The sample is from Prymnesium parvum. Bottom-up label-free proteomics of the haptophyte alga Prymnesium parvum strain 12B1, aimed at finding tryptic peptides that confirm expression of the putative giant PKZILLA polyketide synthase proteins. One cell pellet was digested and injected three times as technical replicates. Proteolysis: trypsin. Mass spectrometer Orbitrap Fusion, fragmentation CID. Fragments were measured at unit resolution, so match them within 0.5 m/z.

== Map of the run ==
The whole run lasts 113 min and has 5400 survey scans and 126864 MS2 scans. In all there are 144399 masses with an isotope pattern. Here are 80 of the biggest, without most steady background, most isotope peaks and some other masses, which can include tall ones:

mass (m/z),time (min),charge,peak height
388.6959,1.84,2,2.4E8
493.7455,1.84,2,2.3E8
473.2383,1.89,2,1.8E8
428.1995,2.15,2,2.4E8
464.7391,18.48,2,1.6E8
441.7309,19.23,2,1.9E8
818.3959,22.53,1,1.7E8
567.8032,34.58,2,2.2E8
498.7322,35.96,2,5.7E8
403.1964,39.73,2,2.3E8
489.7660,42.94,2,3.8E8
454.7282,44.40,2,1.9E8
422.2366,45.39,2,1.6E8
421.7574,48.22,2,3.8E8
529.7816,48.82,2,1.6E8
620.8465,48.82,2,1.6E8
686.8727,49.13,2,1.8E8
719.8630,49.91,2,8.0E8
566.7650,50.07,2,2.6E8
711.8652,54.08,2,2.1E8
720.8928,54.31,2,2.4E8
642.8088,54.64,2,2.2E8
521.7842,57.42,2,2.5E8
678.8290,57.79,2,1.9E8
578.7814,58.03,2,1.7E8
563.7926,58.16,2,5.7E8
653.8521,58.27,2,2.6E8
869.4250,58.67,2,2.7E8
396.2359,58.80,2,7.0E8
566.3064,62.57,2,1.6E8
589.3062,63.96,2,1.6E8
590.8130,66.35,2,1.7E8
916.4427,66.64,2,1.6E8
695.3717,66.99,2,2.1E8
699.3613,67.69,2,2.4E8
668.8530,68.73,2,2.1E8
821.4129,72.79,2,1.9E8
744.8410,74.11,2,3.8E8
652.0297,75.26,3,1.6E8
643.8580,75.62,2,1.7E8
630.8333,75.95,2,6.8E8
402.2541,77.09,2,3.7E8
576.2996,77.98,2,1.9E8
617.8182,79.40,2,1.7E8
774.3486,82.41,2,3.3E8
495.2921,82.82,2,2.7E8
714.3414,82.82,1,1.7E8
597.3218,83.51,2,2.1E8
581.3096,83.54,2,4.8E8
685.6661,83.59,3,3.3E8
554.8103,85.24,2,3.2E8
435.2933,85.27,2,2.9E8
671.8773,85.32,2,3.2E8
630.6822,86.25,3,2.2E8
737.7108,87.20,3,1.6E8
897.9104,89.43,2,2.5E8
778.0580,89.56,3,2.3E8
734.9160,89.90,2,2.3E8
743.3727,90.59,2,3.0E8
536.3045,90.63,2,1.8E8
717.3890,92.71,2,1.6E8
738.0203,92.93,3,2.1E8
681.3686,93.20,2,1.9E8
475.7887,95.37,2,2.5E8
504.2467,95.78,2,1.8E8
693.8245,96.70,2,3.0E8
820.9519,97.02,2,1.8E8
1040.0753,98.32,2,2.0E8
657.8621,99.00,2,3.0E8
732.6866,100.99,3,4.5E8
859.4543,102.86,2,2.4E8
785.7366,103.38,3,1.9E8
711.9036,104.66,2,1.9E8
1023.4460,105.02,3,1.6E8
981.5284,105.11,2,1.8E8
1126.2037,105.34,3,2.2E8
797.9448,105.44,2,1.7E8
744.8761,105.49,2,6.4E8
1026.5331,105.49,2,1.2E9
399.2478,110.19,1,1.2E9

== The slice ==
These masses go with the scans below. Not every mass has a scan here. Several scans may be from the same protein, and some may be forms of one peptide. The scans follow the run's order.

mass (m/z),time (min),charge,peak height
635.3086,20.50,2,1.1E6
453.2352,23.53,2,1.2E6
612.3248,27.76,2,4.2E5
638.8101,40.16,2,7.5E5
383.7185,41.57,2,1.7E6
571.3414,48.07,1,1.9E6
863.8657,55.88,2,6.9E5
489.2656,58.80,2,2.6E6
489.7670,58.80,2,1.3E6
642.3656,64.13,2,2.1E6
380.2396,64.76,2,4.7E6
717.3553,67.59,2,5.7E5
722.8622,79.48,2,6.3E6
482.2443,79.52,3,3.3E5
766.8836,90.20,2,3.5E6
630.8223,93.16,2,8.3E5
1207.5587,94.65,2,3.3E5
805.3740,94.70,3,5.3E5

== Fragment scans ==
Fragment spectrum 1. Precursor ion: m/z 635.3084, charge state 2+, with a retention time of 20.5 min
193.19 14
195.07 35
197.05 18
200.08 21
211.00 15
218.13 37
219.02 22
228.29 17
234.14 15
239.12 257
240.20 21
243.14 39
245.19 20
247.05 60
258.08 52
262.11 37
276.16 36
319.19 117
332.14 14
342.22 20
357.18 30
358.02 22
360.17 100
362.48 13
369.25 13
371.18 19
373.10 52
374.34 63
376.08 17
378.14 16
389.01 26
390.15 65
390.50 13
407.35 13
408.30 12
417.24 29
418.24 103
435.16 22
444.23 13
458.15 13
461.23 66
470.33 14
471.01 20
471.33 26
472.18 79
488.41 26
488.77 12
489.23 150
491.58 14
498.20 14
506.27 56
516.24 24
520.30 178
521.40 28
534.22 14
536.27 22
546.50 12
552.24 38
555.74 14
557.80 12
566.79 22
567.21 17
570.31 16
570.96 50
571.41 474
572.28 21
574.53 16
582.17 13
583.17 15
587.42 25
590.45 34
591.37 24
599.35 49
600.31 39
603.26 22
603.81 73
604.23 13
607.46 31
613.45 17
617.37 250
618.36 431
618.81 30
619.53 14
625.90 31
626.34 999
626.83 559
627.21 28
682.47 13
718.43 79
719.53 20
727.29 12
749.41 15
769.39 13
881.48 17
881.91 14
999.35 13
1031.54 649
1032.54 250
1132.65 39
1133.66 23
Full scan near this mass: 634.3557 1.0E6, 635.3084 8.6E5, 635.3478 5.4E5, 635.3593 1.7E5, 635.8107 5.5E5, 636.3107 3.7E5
First choice: HTPTDTLSGGQR
Chance of being right: 0.55
Source protein: ABC transporter domain-containing protein (AB1Y20_007503, A0AB34IXV1), if the peptide is right
Ions assigned: b2 = 239.12; b3-NH3 = 319.19; y3-H2O = 342.22; y3 = 360.17; y4 = 417.24; b8-H2O^2+ = 418.24; y10^2+ = 516.24; b5 = 552.24; y11^2+ = 566.79; y6-H2O = 599.35; y6 = 617.37; parent-H2O^2+ = 626.34; y7 = 718.43; y7 isotope = 719.53; y10 = 1031.54; y10 isotope = 1032.54; y11 = 1132.65; y11 isotope = 1133.66

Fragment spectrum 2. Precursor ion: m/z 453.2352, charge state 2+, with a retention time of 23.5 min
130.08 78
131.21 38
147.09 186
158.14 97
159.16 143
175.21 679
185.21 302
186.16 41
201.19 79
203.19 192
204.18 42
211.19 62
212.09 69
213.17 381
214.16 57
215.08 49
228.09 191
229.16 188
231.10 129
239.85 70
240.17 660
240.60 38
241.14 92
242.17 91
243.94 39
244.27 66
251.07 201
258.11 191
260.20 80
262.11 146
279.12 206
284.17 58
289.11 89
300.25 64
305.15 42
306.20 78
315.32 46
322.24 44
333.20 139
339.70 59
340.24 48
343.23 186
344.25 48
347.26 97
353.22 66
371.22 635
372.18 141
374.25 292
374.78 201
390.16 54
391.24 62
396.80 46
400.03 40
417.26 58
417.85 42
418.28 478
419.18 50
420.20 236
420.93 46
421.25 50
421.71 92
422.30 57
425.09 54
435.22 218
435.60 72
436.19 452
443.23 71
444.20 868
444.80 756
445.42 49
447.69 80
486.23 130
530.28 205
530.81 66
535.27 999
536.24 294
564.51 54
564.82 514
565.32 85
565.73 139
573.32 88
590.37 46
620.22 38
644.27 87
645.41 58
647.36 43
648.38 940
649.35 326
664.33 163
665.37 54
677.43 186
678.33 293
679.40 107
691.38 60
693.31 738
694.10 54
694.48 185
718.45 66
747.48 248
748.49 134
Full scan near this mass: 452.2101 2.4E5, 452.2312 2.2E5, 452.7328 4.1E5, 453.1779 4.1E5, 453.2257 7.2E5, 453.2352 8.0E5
First choice: GTVIDSASR
Chance of being right: 0.99
Source protein: Guanine deaminase (AB1Y20_001666, A0AB34KC02)
Ions assigned: y1-NH3 = 158.14; b2 = 159.16; y1 = 175.21; b3-H2O = 240.17; b3 = 258.11; y2 = 262.11; y3 = 333.20; b4-H2O = 353.22; b4 = 371.22; b4 isotope = 372.18; y7^2+ = 374.25; y4 = 420.20; parent-H2O^2+ = 444.20; b5 = 486.23; y5 = 535.27; y5 isotope = 536.24; b6 = 573.32; b7 = 644.27; y6 = 648.38; y6 isotope = 649.35; y7 = 747.48; y7 isotope = 748.49

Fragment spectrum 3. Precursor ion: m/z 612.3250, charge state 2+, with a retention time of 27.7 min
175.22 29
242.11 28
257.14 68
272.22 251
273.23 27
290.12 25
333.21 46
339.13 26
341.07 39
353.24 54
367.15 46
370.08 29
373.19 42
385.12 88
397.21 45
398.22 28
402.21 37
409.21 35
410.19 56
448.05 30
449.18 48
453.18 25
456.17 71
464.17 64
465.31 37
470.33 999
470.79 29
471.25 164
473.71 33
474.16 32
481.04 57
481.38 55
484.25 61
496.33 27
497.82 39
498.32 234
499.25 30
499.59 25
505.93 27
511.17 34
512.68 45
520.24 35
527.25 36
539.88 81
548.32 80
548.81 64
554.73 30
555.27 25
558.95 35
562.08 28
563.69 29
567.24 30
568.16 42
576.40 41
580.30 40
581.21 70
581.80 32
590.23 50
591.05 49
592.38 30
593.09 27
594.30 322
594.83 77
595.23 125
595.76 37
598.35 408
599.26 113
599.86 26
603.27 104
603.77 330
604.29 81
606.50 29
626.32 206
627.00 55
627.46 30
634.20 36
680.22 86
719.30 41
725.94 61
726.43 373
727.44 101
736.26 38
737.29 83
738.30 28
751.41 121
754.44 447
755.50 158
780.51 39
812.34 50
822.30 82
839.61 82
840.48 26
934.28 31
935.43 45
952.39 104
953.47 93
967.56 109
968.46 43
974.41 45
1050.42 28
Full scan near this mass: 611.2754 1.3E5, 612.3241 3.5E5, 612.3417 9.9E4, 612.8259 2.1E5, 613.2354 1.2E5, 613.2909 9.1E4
First choice: GAQQLQQPTPR
Chance of being right: 0.99
Source protein: Uncharacterized protein (AB1Y20_011858, A0AB34IL18)
Ions assigned: y1 = 175.22; b3 = 257.14; y2 = 272.22; b4-H2O = 367.15; y3 = 373.19; b4 = 385.12; y4 = 470.33; b5 = 498.32; b5 isotope = 499.25; y9^2+ = 548.32; y5 = 598.35; y5 isotope = 599.26; parent-H2O^2+ = 603.77; b6 = 626.32; y6 = 726.43; y6 isotope = 727.44; b7 = 754.44; b7 isotope = 755.50; y7 = 839.61; y7 isotope = 840.48; b9 = 952.39; y8 = 967.56; y8 isotope = 968.46

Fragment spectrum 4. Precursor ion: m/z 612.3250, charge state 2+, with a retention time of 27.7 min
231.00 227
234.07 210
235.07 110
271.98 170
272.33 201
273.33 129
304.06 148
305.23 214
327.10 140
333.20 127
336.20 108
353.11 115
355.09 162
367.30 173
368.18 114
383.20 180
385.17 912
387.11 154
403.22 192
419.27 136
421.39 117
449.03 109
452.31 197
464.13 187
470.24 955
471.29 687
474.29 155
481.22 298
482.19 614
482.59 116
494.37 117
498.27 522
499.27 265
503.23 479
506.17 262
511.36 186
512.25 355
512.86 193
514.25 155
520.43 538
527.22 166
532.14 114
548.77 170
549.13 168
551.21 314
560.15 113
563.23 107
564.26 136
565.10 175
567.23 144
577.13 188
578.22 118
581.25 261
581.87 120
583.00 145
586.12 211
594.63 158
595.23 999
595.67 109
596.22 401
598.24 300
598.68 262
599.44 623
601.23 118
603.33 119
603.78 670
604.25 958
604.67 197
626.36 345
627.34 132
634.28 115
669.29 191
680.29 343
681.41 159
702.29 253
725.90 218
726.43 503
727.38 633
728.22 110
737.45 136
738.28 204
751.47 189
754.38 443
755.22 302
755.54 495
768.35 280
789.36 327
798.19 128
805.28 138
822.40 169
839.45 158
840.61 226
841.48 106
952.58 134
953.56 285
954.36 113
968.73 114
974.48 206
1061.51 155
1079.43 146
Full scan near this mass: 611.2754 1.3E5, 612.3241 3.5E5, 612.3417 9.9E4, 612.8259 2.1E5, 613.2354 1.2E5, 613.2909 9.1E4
The same precursor as scan 3 and at about the same time. Shared peaks include that scan's b4, b5, b6, b7, y4, y5, y6 and y7.
First choice: GAQQLQQPTPR
Chance of being right: 0.99
Source protein: Uncharacterized protein (AB1Y20_011858, A0AB34IL18)
Ions assigned: b4 = 385.17; y4 = 470.24; b5-NH3 = 481.22; b5 = 498.27; y5 = 598.24; parent-H2O^2+ = 603.33; b6 = 626.36; b6 isotope = 627.34; y6 = 726.43; b7 = 754.38; y7-NH3 = 822.40; y7 = 839.45

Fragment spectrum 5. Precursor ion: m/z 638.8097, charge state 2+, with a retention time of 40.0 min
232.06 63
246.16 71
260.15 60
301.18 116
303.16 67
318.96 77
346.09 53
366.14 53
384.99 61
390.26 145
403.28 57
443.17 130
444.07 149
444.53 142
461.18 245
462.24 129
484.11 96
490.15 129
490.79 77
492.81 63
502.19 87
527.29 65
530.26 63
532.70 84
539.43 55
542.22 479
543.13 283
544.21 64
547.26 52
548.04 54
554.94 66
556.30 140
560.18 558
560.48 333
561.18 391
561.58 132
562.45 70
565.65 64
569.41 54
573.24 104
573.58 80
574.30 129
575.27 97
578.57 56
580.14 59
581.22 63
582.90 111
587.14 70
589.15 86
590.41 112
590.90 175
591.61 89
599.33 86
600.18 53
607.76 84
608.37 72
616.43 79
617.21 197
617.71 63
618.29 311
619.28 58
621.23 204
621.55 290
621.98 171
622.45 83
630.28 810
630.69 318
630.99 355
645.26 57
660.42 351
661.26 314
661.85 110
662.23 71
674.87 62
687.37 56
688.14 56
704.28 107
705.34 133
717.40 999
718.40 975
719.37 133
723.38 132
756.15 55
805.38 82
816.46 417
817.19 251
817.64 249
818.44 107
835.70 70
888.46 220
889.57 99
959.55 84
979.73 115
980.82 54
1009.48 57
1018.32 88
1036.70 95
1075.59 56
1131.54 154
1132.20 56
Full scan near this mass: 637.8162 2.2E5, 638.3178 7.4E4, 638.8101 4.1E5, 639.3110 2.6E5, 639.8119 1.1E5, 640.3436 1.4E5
First choice: GTC[Carbamidomethyl]AAVGSPSELK
Chance of being right: 0.99
Source protein: ABC transporter domain-containing protein (AB1Y20_007503, A0AB34IXV1)
Ions assigned: y2 = 260.15; b3-H2O = 301.18; b4 = 390.26; b5-H2O = 443.17; y9^2+ = 444.53; b5 = 461.18; b6-H2O = 542.22; y5-NH3 = 556.30; b6 = 560.18; y5 = 573.24; b7-H2O = 599.33; b7 = 617.21; parent-H2O^2+ = 630.28; parent-NH3^2+ = 630.69; y6 = 660.42; b8 = 704.28; y7 = 717.40; y8 = 816.46; b10 = 888.46; b10 isotope = 889.57

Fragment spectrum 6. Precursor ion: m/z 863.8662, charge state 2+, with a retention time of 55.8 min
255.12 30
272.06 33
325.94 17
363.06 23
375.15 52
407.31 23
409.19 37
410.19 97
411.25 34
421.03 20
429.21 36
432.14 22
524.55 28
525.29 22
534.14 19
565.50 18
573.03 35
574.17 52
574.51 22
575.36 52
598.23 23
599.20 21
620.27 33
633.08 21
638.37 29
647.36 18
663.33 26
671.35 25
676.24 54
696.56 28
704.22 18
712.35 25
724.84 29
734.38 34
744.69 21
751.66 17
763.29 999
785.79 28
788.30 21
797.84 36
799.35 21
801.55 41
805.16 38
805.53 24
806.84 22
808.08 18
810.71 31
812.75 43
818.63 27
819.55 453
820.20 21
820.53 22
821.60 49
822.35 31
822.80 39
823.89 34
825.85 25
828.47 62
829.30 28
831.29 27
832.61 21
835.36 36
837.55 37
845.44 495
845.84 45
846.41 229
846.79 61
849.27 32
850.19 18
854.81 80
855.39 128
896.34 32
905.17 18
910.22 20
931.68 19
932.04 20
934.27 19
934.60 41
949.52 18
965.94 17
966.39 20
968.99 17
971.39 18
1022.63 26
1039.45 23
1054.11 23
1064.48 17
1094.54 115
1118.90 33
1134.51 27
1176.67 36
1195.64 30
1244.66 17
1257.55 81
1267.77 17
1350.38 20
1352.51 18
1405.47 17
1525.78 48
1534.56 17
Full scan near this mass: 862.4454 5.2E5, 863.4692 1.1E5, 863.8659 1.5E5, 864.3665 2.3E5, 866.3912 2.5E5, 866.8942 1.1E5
First choice: NSPGNYC[Carbamidomethyl]EETAESIR
Chance of being right: 0.99
Source protein: Guanine deaminase (AB1Y20_001666, A0AB34KC02)
Ions assigned: y3 = 375.15; y5 = 575.36; y6 = 676.24; y13^2+ = 763.29; y7-NH3 = 788.30; y7 = 805.53; y8 = 934.60; y9 = 1094.54; b10-H2O = 1134.51; y10 = 1257.55; b12 = 1352.51; y13 = 1525.78

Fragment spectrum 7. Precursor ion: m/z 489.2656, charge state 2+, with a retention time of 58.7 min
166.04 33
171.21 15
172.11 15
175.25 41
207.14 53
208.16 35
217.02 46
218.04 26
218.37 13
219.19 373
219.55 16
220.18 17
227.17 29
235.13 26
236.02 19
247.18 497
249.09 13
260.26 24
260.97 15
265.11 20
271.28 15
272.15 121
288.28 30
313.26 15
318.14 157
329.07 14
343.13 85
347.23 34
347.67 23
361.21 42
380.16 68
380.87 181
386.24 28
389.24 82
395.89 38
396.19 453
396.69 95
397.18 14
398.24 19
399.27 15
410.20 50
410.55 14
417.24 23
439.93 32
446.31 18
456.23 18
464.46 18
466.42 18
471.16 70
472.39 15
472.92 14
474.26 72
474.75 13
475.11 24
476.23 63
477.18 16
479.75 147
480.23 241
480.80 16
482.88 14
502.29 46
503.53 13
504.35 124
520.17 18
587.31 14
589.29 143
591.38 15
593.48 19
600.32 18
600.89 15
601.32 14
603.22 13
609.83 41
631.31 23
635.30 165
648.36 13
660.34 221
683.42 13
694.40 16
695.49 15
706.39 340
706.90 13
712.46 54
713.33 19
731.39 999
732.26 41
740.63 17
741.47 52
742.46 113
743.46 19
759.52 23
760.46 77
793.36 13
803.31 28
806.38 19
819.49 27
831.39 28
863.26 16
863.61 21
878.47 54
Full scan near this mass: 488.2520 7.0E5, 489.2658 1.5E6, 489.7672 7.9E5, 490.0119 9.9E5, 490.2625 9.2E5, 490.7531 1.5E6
First choice: VFAALEEAK
Chance of being right: 0.99
Source protein: ABC transporter domain-containing protein (AB1Y20_007503, A0AB34IXV1)
Ions assigned: a2 = 219.19; b2 = 247.18; b3 = 318.14; y3 = 347.23; a4 = 361.21; b4 = 389.24; a5 = 474.26; y4 = 476.23; y4 isotope = 477.18; parent-H2O^2+ = 480.23; b5 = 502.29; y5 = 589.29; b6 = 631.31; y6 = 660.34; y7 = 731.39; y7 isotope = 732.26; b7-H2O = 742.46; b7-H2O isotope = 743.46; b7 = 760.46; b8 = 831.39; y8 = 878.47

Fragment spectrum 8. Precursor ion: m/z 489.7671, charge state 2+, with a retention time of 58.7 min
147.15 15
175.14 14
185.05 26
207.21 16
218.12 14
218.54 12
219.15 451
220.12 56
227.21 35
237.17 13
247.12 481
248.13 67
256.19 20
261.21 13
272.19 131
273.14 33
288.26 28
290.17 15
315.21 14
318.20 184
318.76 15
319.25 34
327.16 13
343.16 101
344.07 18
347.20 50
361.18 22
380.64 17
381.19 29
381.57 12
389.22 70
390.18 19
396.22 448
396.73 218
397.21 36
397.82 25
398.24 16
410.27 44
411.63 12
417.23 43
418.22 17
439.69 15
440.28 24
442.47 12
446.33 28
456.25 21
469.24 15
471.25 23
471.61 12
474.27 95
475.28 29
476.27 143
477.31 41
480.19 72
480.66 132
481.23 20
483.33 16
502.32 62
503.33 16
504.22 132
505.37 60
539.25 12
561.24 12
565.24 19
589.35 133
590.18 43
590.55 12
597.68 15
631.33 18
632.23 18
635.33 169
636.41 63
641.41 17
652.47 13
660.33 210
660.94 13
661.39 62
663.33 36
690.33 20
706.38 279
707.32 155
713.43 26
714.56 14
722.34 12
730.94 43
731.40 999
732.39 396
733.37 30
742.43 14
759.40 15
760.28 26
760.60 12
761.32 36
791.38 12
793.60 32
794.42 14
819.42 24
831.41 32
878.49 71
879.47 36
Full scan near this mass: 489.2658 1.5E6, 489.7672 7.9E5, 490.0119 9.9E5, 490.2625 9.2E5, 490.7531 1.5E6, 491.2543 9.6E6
First choice: VFAALEEAK picked at isotope +1
Chance of being right: 0.99
Source protein: ABC transporter domain-containing protein (AB1Y20_007503, A0AB34IXV1)
Ions assigned: a2 = 219.15; b2 = 247.12; b3 = 318.20; y3 = 347.20; b4 = 389.22; b4 isotope = 390.18; a5 = 474.27; y4 = 476.27; y4 isotope = 477.31; b5 = 502.32; b5 isotope = 503.33; y5 = 589.35; y5 isotope = 590.18; y6 = 660.33; y7-H2O = 713.43; y7-H2O isotope = 714.56; y7 = 731.40; y7 isotope = 732.39; b8 = 831.41; y8 = 878.49; y8 isotope = 879.47

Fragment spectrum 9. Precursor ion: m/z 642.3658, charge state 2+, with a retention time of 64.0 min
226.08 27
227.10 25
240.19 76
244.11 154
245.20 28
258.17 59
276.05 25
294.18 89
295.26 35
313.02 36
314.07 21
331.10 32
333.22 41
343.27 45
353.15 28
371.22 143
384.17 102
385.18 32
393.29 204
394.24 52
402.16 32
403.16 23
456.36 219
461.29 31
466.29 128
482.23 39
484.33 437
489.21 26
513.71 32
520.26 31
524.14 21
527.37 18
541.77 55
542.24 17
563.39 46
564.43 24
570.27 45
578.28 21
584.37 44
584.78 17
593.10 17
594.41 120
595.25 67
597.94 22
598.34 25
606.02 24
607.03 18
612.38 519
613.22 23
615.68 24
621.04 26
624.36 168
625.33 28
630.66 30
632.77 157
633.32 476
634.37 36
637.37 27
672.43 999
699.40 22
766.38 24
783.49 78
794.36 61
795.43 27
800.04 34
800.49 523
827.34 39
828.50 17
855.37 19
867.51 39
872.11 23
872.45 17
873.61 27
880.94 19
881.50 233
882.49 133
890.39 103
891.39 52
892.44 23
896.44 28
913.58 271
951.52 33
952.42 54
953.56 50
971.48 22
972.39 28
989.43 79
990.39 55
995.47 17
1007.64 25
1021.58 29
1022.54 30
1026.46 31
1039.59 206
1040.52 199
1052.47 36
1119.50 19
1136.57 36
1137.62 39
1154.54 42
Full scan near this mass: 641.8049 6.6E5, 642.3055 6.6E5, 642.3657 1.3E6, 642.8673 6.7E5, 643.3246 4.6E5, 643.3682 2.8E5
First choice: GSLLLQPNGASVK
Chance of being right: 0.99
Source protein: ABC transporter domain-containing protein (AB1Y20_007503, A0AB34IXV1)
Ions assigned: b3-H2O = 240.19; b3 = 258.17; y3 = 333.22; a4 = 343.27; b4-H2O = 353.15; b4 = 371.22; a5 = 456.36; y5 = 461.29; b5-H2O = 466.29; b5 = 484.33; a6 = 584.37; b6-H2O = 594.41; b6 = 612.38; b6 isotope = 613.22; parent-H2O^2+ = 633.32; y7 = 672.43; y8 = 800.49; y9 = 913.58; b10 = 951.52; b11-NH3 = 1021.58; b12 = 1137.62

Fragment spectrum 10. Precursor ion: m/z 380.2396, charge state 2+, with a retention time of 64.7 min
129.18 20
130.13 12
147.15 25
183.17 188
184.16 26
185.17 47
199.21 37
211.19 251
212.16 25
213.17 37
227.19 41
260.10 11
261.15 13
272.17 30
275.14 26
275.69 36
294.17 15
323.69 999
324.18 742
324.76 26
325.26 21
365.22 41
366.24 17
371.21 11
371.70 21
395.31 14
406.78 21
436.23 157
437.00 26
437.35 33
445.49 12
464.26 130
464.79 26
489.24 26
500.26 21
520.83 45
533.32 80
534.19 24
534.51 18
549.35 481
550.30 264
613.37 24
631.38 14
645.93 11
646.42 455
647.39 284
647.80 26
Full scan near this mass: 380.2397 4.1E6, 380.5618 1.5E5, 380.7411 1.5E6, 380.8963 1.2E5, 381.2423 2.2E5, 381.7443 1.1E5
First choice: LPIAAFK
Chance of being right: 0.99
Source protein: ABC transporter domain-containing protein (AB1Y20_007503, A0AB34IXV1)
Ions assigned: y1 = 147.15; a2 = 183.17; b2 = 211.19; y5^2+ = 275.14; y2 = 294.17; y6^2+ = 323.69; b3 = 324.18; y3 = 365.22; b4 = 395.31; y4 = 436.23; y5 = 549.35; b6 = 613.37; y6 = 646.42

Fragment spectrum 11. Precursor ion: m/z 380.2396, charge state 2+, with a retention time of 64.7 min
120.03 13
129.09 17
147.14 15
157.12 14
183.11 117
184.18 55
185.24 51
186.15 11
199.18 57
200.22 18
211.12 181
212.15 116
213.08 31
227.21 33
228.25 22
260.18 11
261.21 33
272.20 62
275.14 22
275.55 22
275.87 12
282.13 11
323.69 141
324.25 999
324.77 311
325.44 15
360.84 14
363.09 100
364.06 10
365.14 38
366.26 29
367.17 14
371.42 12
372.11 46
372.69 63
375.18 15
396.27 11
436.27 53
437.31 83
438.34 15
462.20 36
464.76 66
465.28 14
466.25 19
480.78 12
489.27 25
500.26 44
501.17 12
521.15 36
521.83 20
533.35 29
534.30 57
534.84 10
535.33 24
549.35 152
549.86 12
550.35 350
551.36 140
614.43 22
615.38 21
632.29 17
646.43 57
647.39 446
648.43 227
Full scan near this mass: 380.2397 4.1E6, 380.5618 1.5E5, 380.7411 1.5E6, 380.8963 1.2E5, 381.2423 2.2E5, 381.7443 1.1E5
Same precursor as scan 10 and at about the same time. Shared peaks include that scan's b2, b3, y3, y4, y5, y5^2+, y6 and y6^2+.
First choice: LPIAAFK
Chance of being right: 0.99
Source protein: ABC transporter domain-containing protein (AB1Y20_007503, A0AB34IXV1)
Ions assigned: a2 = 183.11; b2 = 211.12; y5^2+ = 275.14; y6^2+ = 323.69; b3 = 324.25; y3 = 365.14; y4 = 436.27; y5 = 549.35; y6 = 646.43

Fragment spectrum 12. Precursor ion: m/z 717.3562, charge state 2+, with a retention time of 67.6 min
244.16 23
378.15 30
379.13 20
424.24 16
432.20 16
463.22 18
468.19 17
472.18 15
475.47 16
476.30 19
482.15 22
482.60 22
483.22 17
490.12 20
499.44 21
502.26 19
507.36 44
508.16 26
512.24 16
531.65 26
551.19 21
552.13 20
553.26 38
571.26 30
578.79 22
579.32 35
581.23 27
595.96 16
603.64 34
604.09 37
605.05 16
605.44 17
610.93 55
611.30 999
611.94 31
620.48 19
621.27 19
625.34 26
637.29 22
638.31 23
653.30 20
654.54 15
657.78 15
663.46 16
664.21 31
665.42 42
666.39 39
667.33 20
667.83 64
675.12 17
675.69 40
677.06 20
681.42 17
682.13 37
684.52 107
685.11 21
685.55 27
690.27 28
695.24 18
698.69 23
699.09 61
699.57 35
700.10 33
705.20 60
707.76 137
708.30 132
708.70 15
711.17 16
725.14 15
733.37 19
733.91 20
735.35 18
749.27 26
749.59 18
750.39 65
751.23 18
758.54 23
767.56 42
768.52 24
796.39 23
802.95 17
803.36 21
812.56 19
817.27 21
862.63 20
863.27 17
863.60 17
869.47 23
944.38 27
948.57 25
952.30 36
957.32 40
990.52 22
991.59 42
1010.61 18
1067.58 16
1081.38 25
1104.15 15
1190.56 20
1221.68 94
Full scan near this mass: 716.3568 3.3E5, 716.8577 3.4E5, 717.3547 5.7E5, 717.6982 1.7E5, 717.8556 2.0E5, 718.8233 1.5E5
First choice: VIPGWNEGVSTM[Oxidation]K
Chance of being right: 0.80
Source protein: peptidylprolyl isomerase (AB1Y20_021613, A0AB34JL47), if the peptide is right
Ions assigned: y11^2+ = 611.30; y6 = 638.31; parent-H2O^2+ = 708.30; y7-NH3 = 750.39; y7-NH3 isotope = 751.23; y7 = 767.56; b7 = 796.39; y11 = 1221.68

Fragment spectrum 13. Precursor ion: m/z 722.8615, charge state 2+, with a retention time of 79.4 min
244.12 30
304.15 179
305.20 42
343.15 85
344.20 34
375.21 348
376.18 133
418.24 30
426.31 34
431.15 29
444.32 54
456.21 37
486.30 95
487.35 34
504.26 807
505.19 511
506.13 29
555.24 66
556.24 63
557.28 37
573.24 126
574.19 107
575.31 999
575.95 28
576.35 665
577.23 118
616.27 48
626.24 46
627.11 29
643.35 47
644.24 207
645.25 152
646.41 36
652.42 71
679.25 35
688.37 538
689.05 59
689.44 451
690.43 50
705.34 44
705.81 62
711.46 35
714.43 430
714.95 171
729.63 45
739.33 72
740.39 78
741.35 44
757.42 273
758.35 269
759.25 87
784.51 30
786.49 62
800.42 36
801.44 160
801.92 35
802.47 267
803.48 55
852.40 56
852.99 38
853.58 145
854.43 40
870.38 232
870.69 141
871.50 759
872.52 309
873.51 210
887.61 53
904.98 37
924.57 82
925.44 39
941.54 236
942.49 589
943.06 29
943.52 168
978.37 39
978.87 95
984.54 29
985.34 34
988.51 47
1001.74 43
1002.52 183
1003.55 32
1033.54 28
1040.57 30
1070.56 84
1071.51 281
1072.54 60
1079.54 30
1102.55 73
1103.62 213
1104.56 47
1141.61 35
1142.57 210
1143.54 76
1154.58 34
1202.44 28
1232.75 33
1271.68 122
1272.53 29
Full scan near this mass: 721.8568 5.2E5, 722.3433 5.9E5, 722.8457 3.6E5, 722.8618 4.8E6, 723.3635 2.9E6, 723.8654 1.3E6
First choice: AAAETEALLAEAER
Chance of being right: 0.99
Source protein: ABC transporter domain-containing protein (AB1Y20_007503, A0AB34IXV1)
Ions assigned: y2 = 304.15; b4 = 343.15; y3 = 375.21; b5 = 444.32; y4-H2O = 486.30; y4-H2O isotope = 487.35; y4 = 504.26; b6-H2O = 555.24; b6 = 573.24; y5 = 575.31; b7-H2O = 626.24; b7 = 644.24; y6 = 688.37; b8-H2O = 739.33; b8 = 757.42; y7-NH3 = 784.51; y7 = 801.44; b9-H2O = 852.40; b9 = 870.38; y8 = 872.52; y8 isotope = 873.51; b10 = 941.54; y9-NH3 = 984.54; b11 = 1070.56; y10 = 1102.55; b12 = 1141.61

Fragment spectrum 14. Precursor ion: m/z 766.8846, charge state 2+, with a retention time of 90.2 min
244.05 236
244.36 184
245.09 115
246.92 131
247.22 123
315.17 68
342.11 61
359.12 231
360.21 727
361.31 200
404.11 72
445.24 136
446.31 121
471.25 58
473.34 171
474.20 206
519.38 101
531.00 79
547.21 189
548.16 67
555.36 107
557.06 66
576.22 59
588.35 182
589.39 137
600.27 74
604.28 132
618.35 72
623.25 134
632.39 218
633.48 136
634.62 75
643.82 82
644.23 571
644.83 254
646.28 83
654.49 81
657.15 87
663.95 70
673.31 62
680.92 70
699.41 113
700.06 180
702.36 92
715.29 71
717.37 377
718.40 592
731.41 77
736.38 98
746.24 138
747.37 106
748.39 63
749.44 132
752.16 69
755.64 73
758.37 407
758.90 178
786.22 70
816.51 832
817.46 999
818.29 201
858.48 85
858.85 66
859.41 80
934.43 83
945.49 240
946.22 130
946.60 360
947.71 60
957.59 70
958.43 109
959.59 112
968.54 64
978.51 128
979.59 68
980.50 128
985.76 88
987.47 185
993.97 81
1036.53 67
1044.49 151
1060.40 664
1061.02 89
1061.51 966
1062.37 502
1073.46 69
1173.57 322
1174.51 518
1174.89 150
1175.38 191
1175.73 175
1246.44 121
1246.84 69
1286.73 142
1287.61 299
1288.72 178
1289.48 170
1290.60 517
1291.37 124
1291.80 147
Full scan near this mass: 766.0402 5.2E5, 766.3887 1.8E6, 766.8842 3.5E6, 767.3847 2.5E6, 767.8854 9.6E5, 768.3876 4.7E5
First choice: FVLLDEPTAGMDPK
Chance of being right: 0.99
Source protein: ABC transporter domain-containing protein (AB1Y20_007503, A0AB34IXV1)
Ions assigned: y2 = 244.05; b2 = 247.22; y3 = 359.12; b3 = 360.21; b3 isotope = 361.31; a4 = 445.24; b4 = 473.34; y5 = 547.21; y5 isotope = 548.16; b5 = 588.35; y6-H2O = 600.27; y6 = 618.35; y12^2+ = 644.23; b6-H2O = 699.41; b6 = 717.37; y8 = 816.51; y9 = 945.49; b9-H2O = 968.54; y10 = 1060.40; y11 = 1173.57; b11 = 1174.51; y12 = 1286.73

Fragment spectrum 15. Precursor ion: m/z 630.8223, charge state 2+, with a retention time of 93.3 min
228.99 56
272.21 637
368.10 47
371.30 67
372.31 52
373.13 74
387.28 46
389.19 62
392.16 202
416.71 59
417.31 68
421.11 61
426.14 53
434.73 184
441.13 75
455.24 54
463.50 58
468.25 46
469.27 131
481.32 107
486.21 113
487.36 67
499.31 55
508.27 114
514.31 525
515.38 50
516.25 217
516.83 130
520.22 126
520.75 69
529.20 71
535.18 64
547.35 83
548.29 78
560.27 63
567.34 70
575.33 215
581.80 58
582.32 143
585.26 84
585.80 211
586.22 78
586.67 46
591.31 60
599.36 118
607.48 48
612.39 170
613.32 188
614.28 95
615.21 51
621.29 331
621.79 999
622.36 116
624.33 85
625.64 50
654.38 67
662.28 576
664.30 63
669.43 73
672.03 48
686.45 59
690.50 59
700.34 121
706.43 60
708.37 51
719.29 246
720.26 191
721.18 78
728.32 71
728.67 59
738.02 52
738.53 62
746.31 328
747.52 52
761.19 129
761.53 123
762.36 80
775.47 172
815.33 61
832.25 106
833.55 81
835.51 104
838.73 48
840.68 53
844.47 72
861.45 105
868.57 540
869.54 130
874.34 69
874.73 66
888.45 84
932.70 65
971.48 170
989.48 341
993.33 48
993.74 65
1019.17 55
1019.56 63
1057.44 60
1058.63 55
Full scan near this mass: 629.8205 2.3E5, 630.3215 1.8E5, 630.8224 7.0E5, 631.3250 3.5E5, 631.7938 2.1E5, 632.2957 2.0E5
First choice: QLMLLSGMDPR
Chance of being right: 0.99
Source protein: ABC transporter domain-containing protein (AB1Y20_007503, A0AB34IXV1)
Ions assigned: y2 = 272.21; b3 = 373.13; y3 = 387.28; b4-H2O = 468.25; b4-NH3 = 469.27; b4 = 486.21; y5 = 575.33; b5-NH3 = 582.32; b5 = 599.36; parent-H2O^2+ = 621.79; y6 = 662.28; b6-NH3 = 669.43; b6 = 686.45; y7 = 775.47; y8 = 888.45; b9-H2O = 971.48; b9 = 989.48; y9 = 1019.56

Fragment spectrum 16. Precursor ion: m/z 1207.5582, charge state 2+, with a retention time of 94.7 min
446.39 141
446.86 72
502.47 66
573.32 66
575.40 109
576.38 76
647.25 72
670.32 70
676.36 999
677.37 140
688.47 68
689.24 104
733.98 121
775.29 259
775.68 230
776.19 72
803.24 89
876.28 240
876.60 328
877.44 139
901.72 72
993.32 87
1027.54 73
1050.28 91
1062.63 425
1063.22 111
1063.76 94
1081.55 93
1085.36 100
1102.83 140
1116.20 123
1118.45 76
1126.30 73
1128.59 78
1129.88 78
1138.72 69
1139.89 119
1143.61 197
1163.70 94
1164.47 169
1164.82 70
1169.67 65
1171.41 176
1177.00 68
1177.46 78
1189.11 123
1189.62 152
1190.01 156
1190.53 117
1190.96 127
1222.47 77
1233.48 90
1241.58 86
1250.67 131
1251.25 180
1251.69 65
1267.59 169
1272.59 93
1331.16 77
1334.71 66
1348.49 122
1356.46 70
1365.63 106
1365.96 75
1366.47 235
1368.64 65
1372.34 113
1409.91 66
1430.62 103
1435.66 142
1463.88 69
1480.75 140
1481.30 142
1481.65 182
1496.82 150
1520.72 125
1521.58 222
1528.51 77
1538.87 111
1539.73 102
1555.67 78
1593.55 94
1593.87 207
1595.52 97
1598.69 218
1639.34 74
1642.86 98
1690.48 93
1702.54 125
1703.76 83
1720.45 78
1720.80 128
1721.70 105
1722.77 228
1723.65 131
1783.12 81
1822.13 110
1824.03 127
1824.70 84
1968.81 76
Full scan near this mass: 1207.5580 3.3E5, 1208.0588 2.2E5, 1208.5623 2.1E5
First choice: TASTTETELDDSTWTVTETGLR
Chance of being right: 0.99
Source protein: peptidylprolyl isomerase (AB1Y20_021613, A0AB34JL47)
Ions assigned: y4 = 446.39; b6-H2O = 573.32; y5 = 575.40; y6 = 676.36; y6 isotope = 677.37; y7 = 775.29; b8-H2O = 803.24; y8 = 876.60; y8 isotope = 877.44; y18^2+ = 1027.54; y9 = 1062.63; y10 = 1163.70; b11 = 1164.47; b12-H2O = 1233.48; y11 = 1250.67; b13-H2O = 1334.71; y12 = 1365.63; y13-NH3 = 1463.88; y13 = 1480.75; b14-H2O = 1520.72; b14 = 1538.87; b14 isotope = 1539.73; y14 = 1593.87; b16-H2O = 1720.80; b16-H2O isotope = 1721.70; y15 = 1722.77; y15 isotope = 1723.65; y16 = 1824.03; b18 = 1968.81

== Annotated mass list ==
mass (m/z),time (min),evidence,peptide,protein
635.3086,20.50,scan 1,HTPTDTLSGGQR (uncertain),"ABC transporter domain-containing protein (A0AB34IXV1), if the peptide is right"
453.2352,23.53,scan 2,GTVIDSASR,Guanine deaminase (A0AB34KC02)
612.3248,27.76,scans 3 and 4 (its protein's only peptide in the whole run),GAQQLQQPTPR,Uncharacterized protein (A0AB34IL18) (rests on one peptide)
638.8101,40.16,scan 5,GTC[Carbamidomethyl]AAVGSPSELK,ABC transporter domain-containing protein (A0AB34IXV1)
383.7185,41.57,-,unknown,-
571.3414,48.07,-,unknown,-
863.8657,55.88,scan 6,NSPGNYC[Carbamidomethyl]EETAESIR,Guanine deaminase (A0AB34KC02)
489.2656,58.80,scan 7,VFAALEEAK,ABC transporter domain-containing protein (A0AB34IXV1)
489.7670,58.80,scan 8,VFAALEEAK picked at isotope +1,ABC transporter domain-containing protein (A0AB34IXV1)
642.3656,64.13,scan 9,GSLLLQPNGASVK,ABC transporter domain-containing protein (A0AB34IXV1)
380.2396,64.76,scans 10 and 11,LPIAAFK,ABC transporter domain-containing protein (A0AB34IXV1)
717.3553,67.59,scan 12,VIPGWNEGVSTM[Oxidation]K (uncertain),"peptidylprolyl isomerase (A0AB34JL47), if the peptide is right"
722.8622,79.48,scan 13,AAAETEALLAEAER,ABC transporter domain-containing protein (A0AB34IXV1)
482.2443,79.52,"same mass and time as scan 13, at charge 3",AAAETEALLAEAER,ABC transporter domain-containing protein (A0AB34IXV1)
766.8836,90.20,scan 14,FVLLDEPTAGMDPK,ABC transporter domain-containing protein (A0AB34IXV1)
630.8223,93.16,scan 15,QLMLLSGMDPR,ABC transporter domain-containing protein (A0AB34IXV1)
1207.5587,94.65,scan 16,TASTTETELDDSTWTVTETGLR,peptidylprolyl isomerase (A0AB34JL47)
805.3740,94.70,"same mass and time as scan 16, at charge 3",TASTTETELDDSTWTVTETGLR,peptidylprolyl isomerase (A0AB34JL47)

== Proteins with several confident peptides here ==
- Scans 2 and 6: 2 peptides of Guanine deaminase (AB1Y20_001666, A0AB34KC02). These scans cover residues 11-19 and 181-195 of its 462 residues.
- Scans 5, 7, 8, 9, 10, 11, 13, 14 and 15: 7 peptides of ABC transporter domain-containing protein (AB1Y20_007503, A0AB34IXV1). These scans cover residues 220-226, 475-487, 641-654, 695-707, 1073-1083, 1568-1581 and 1617-1625 of its 1684 residues. Scan 1 may belong here too.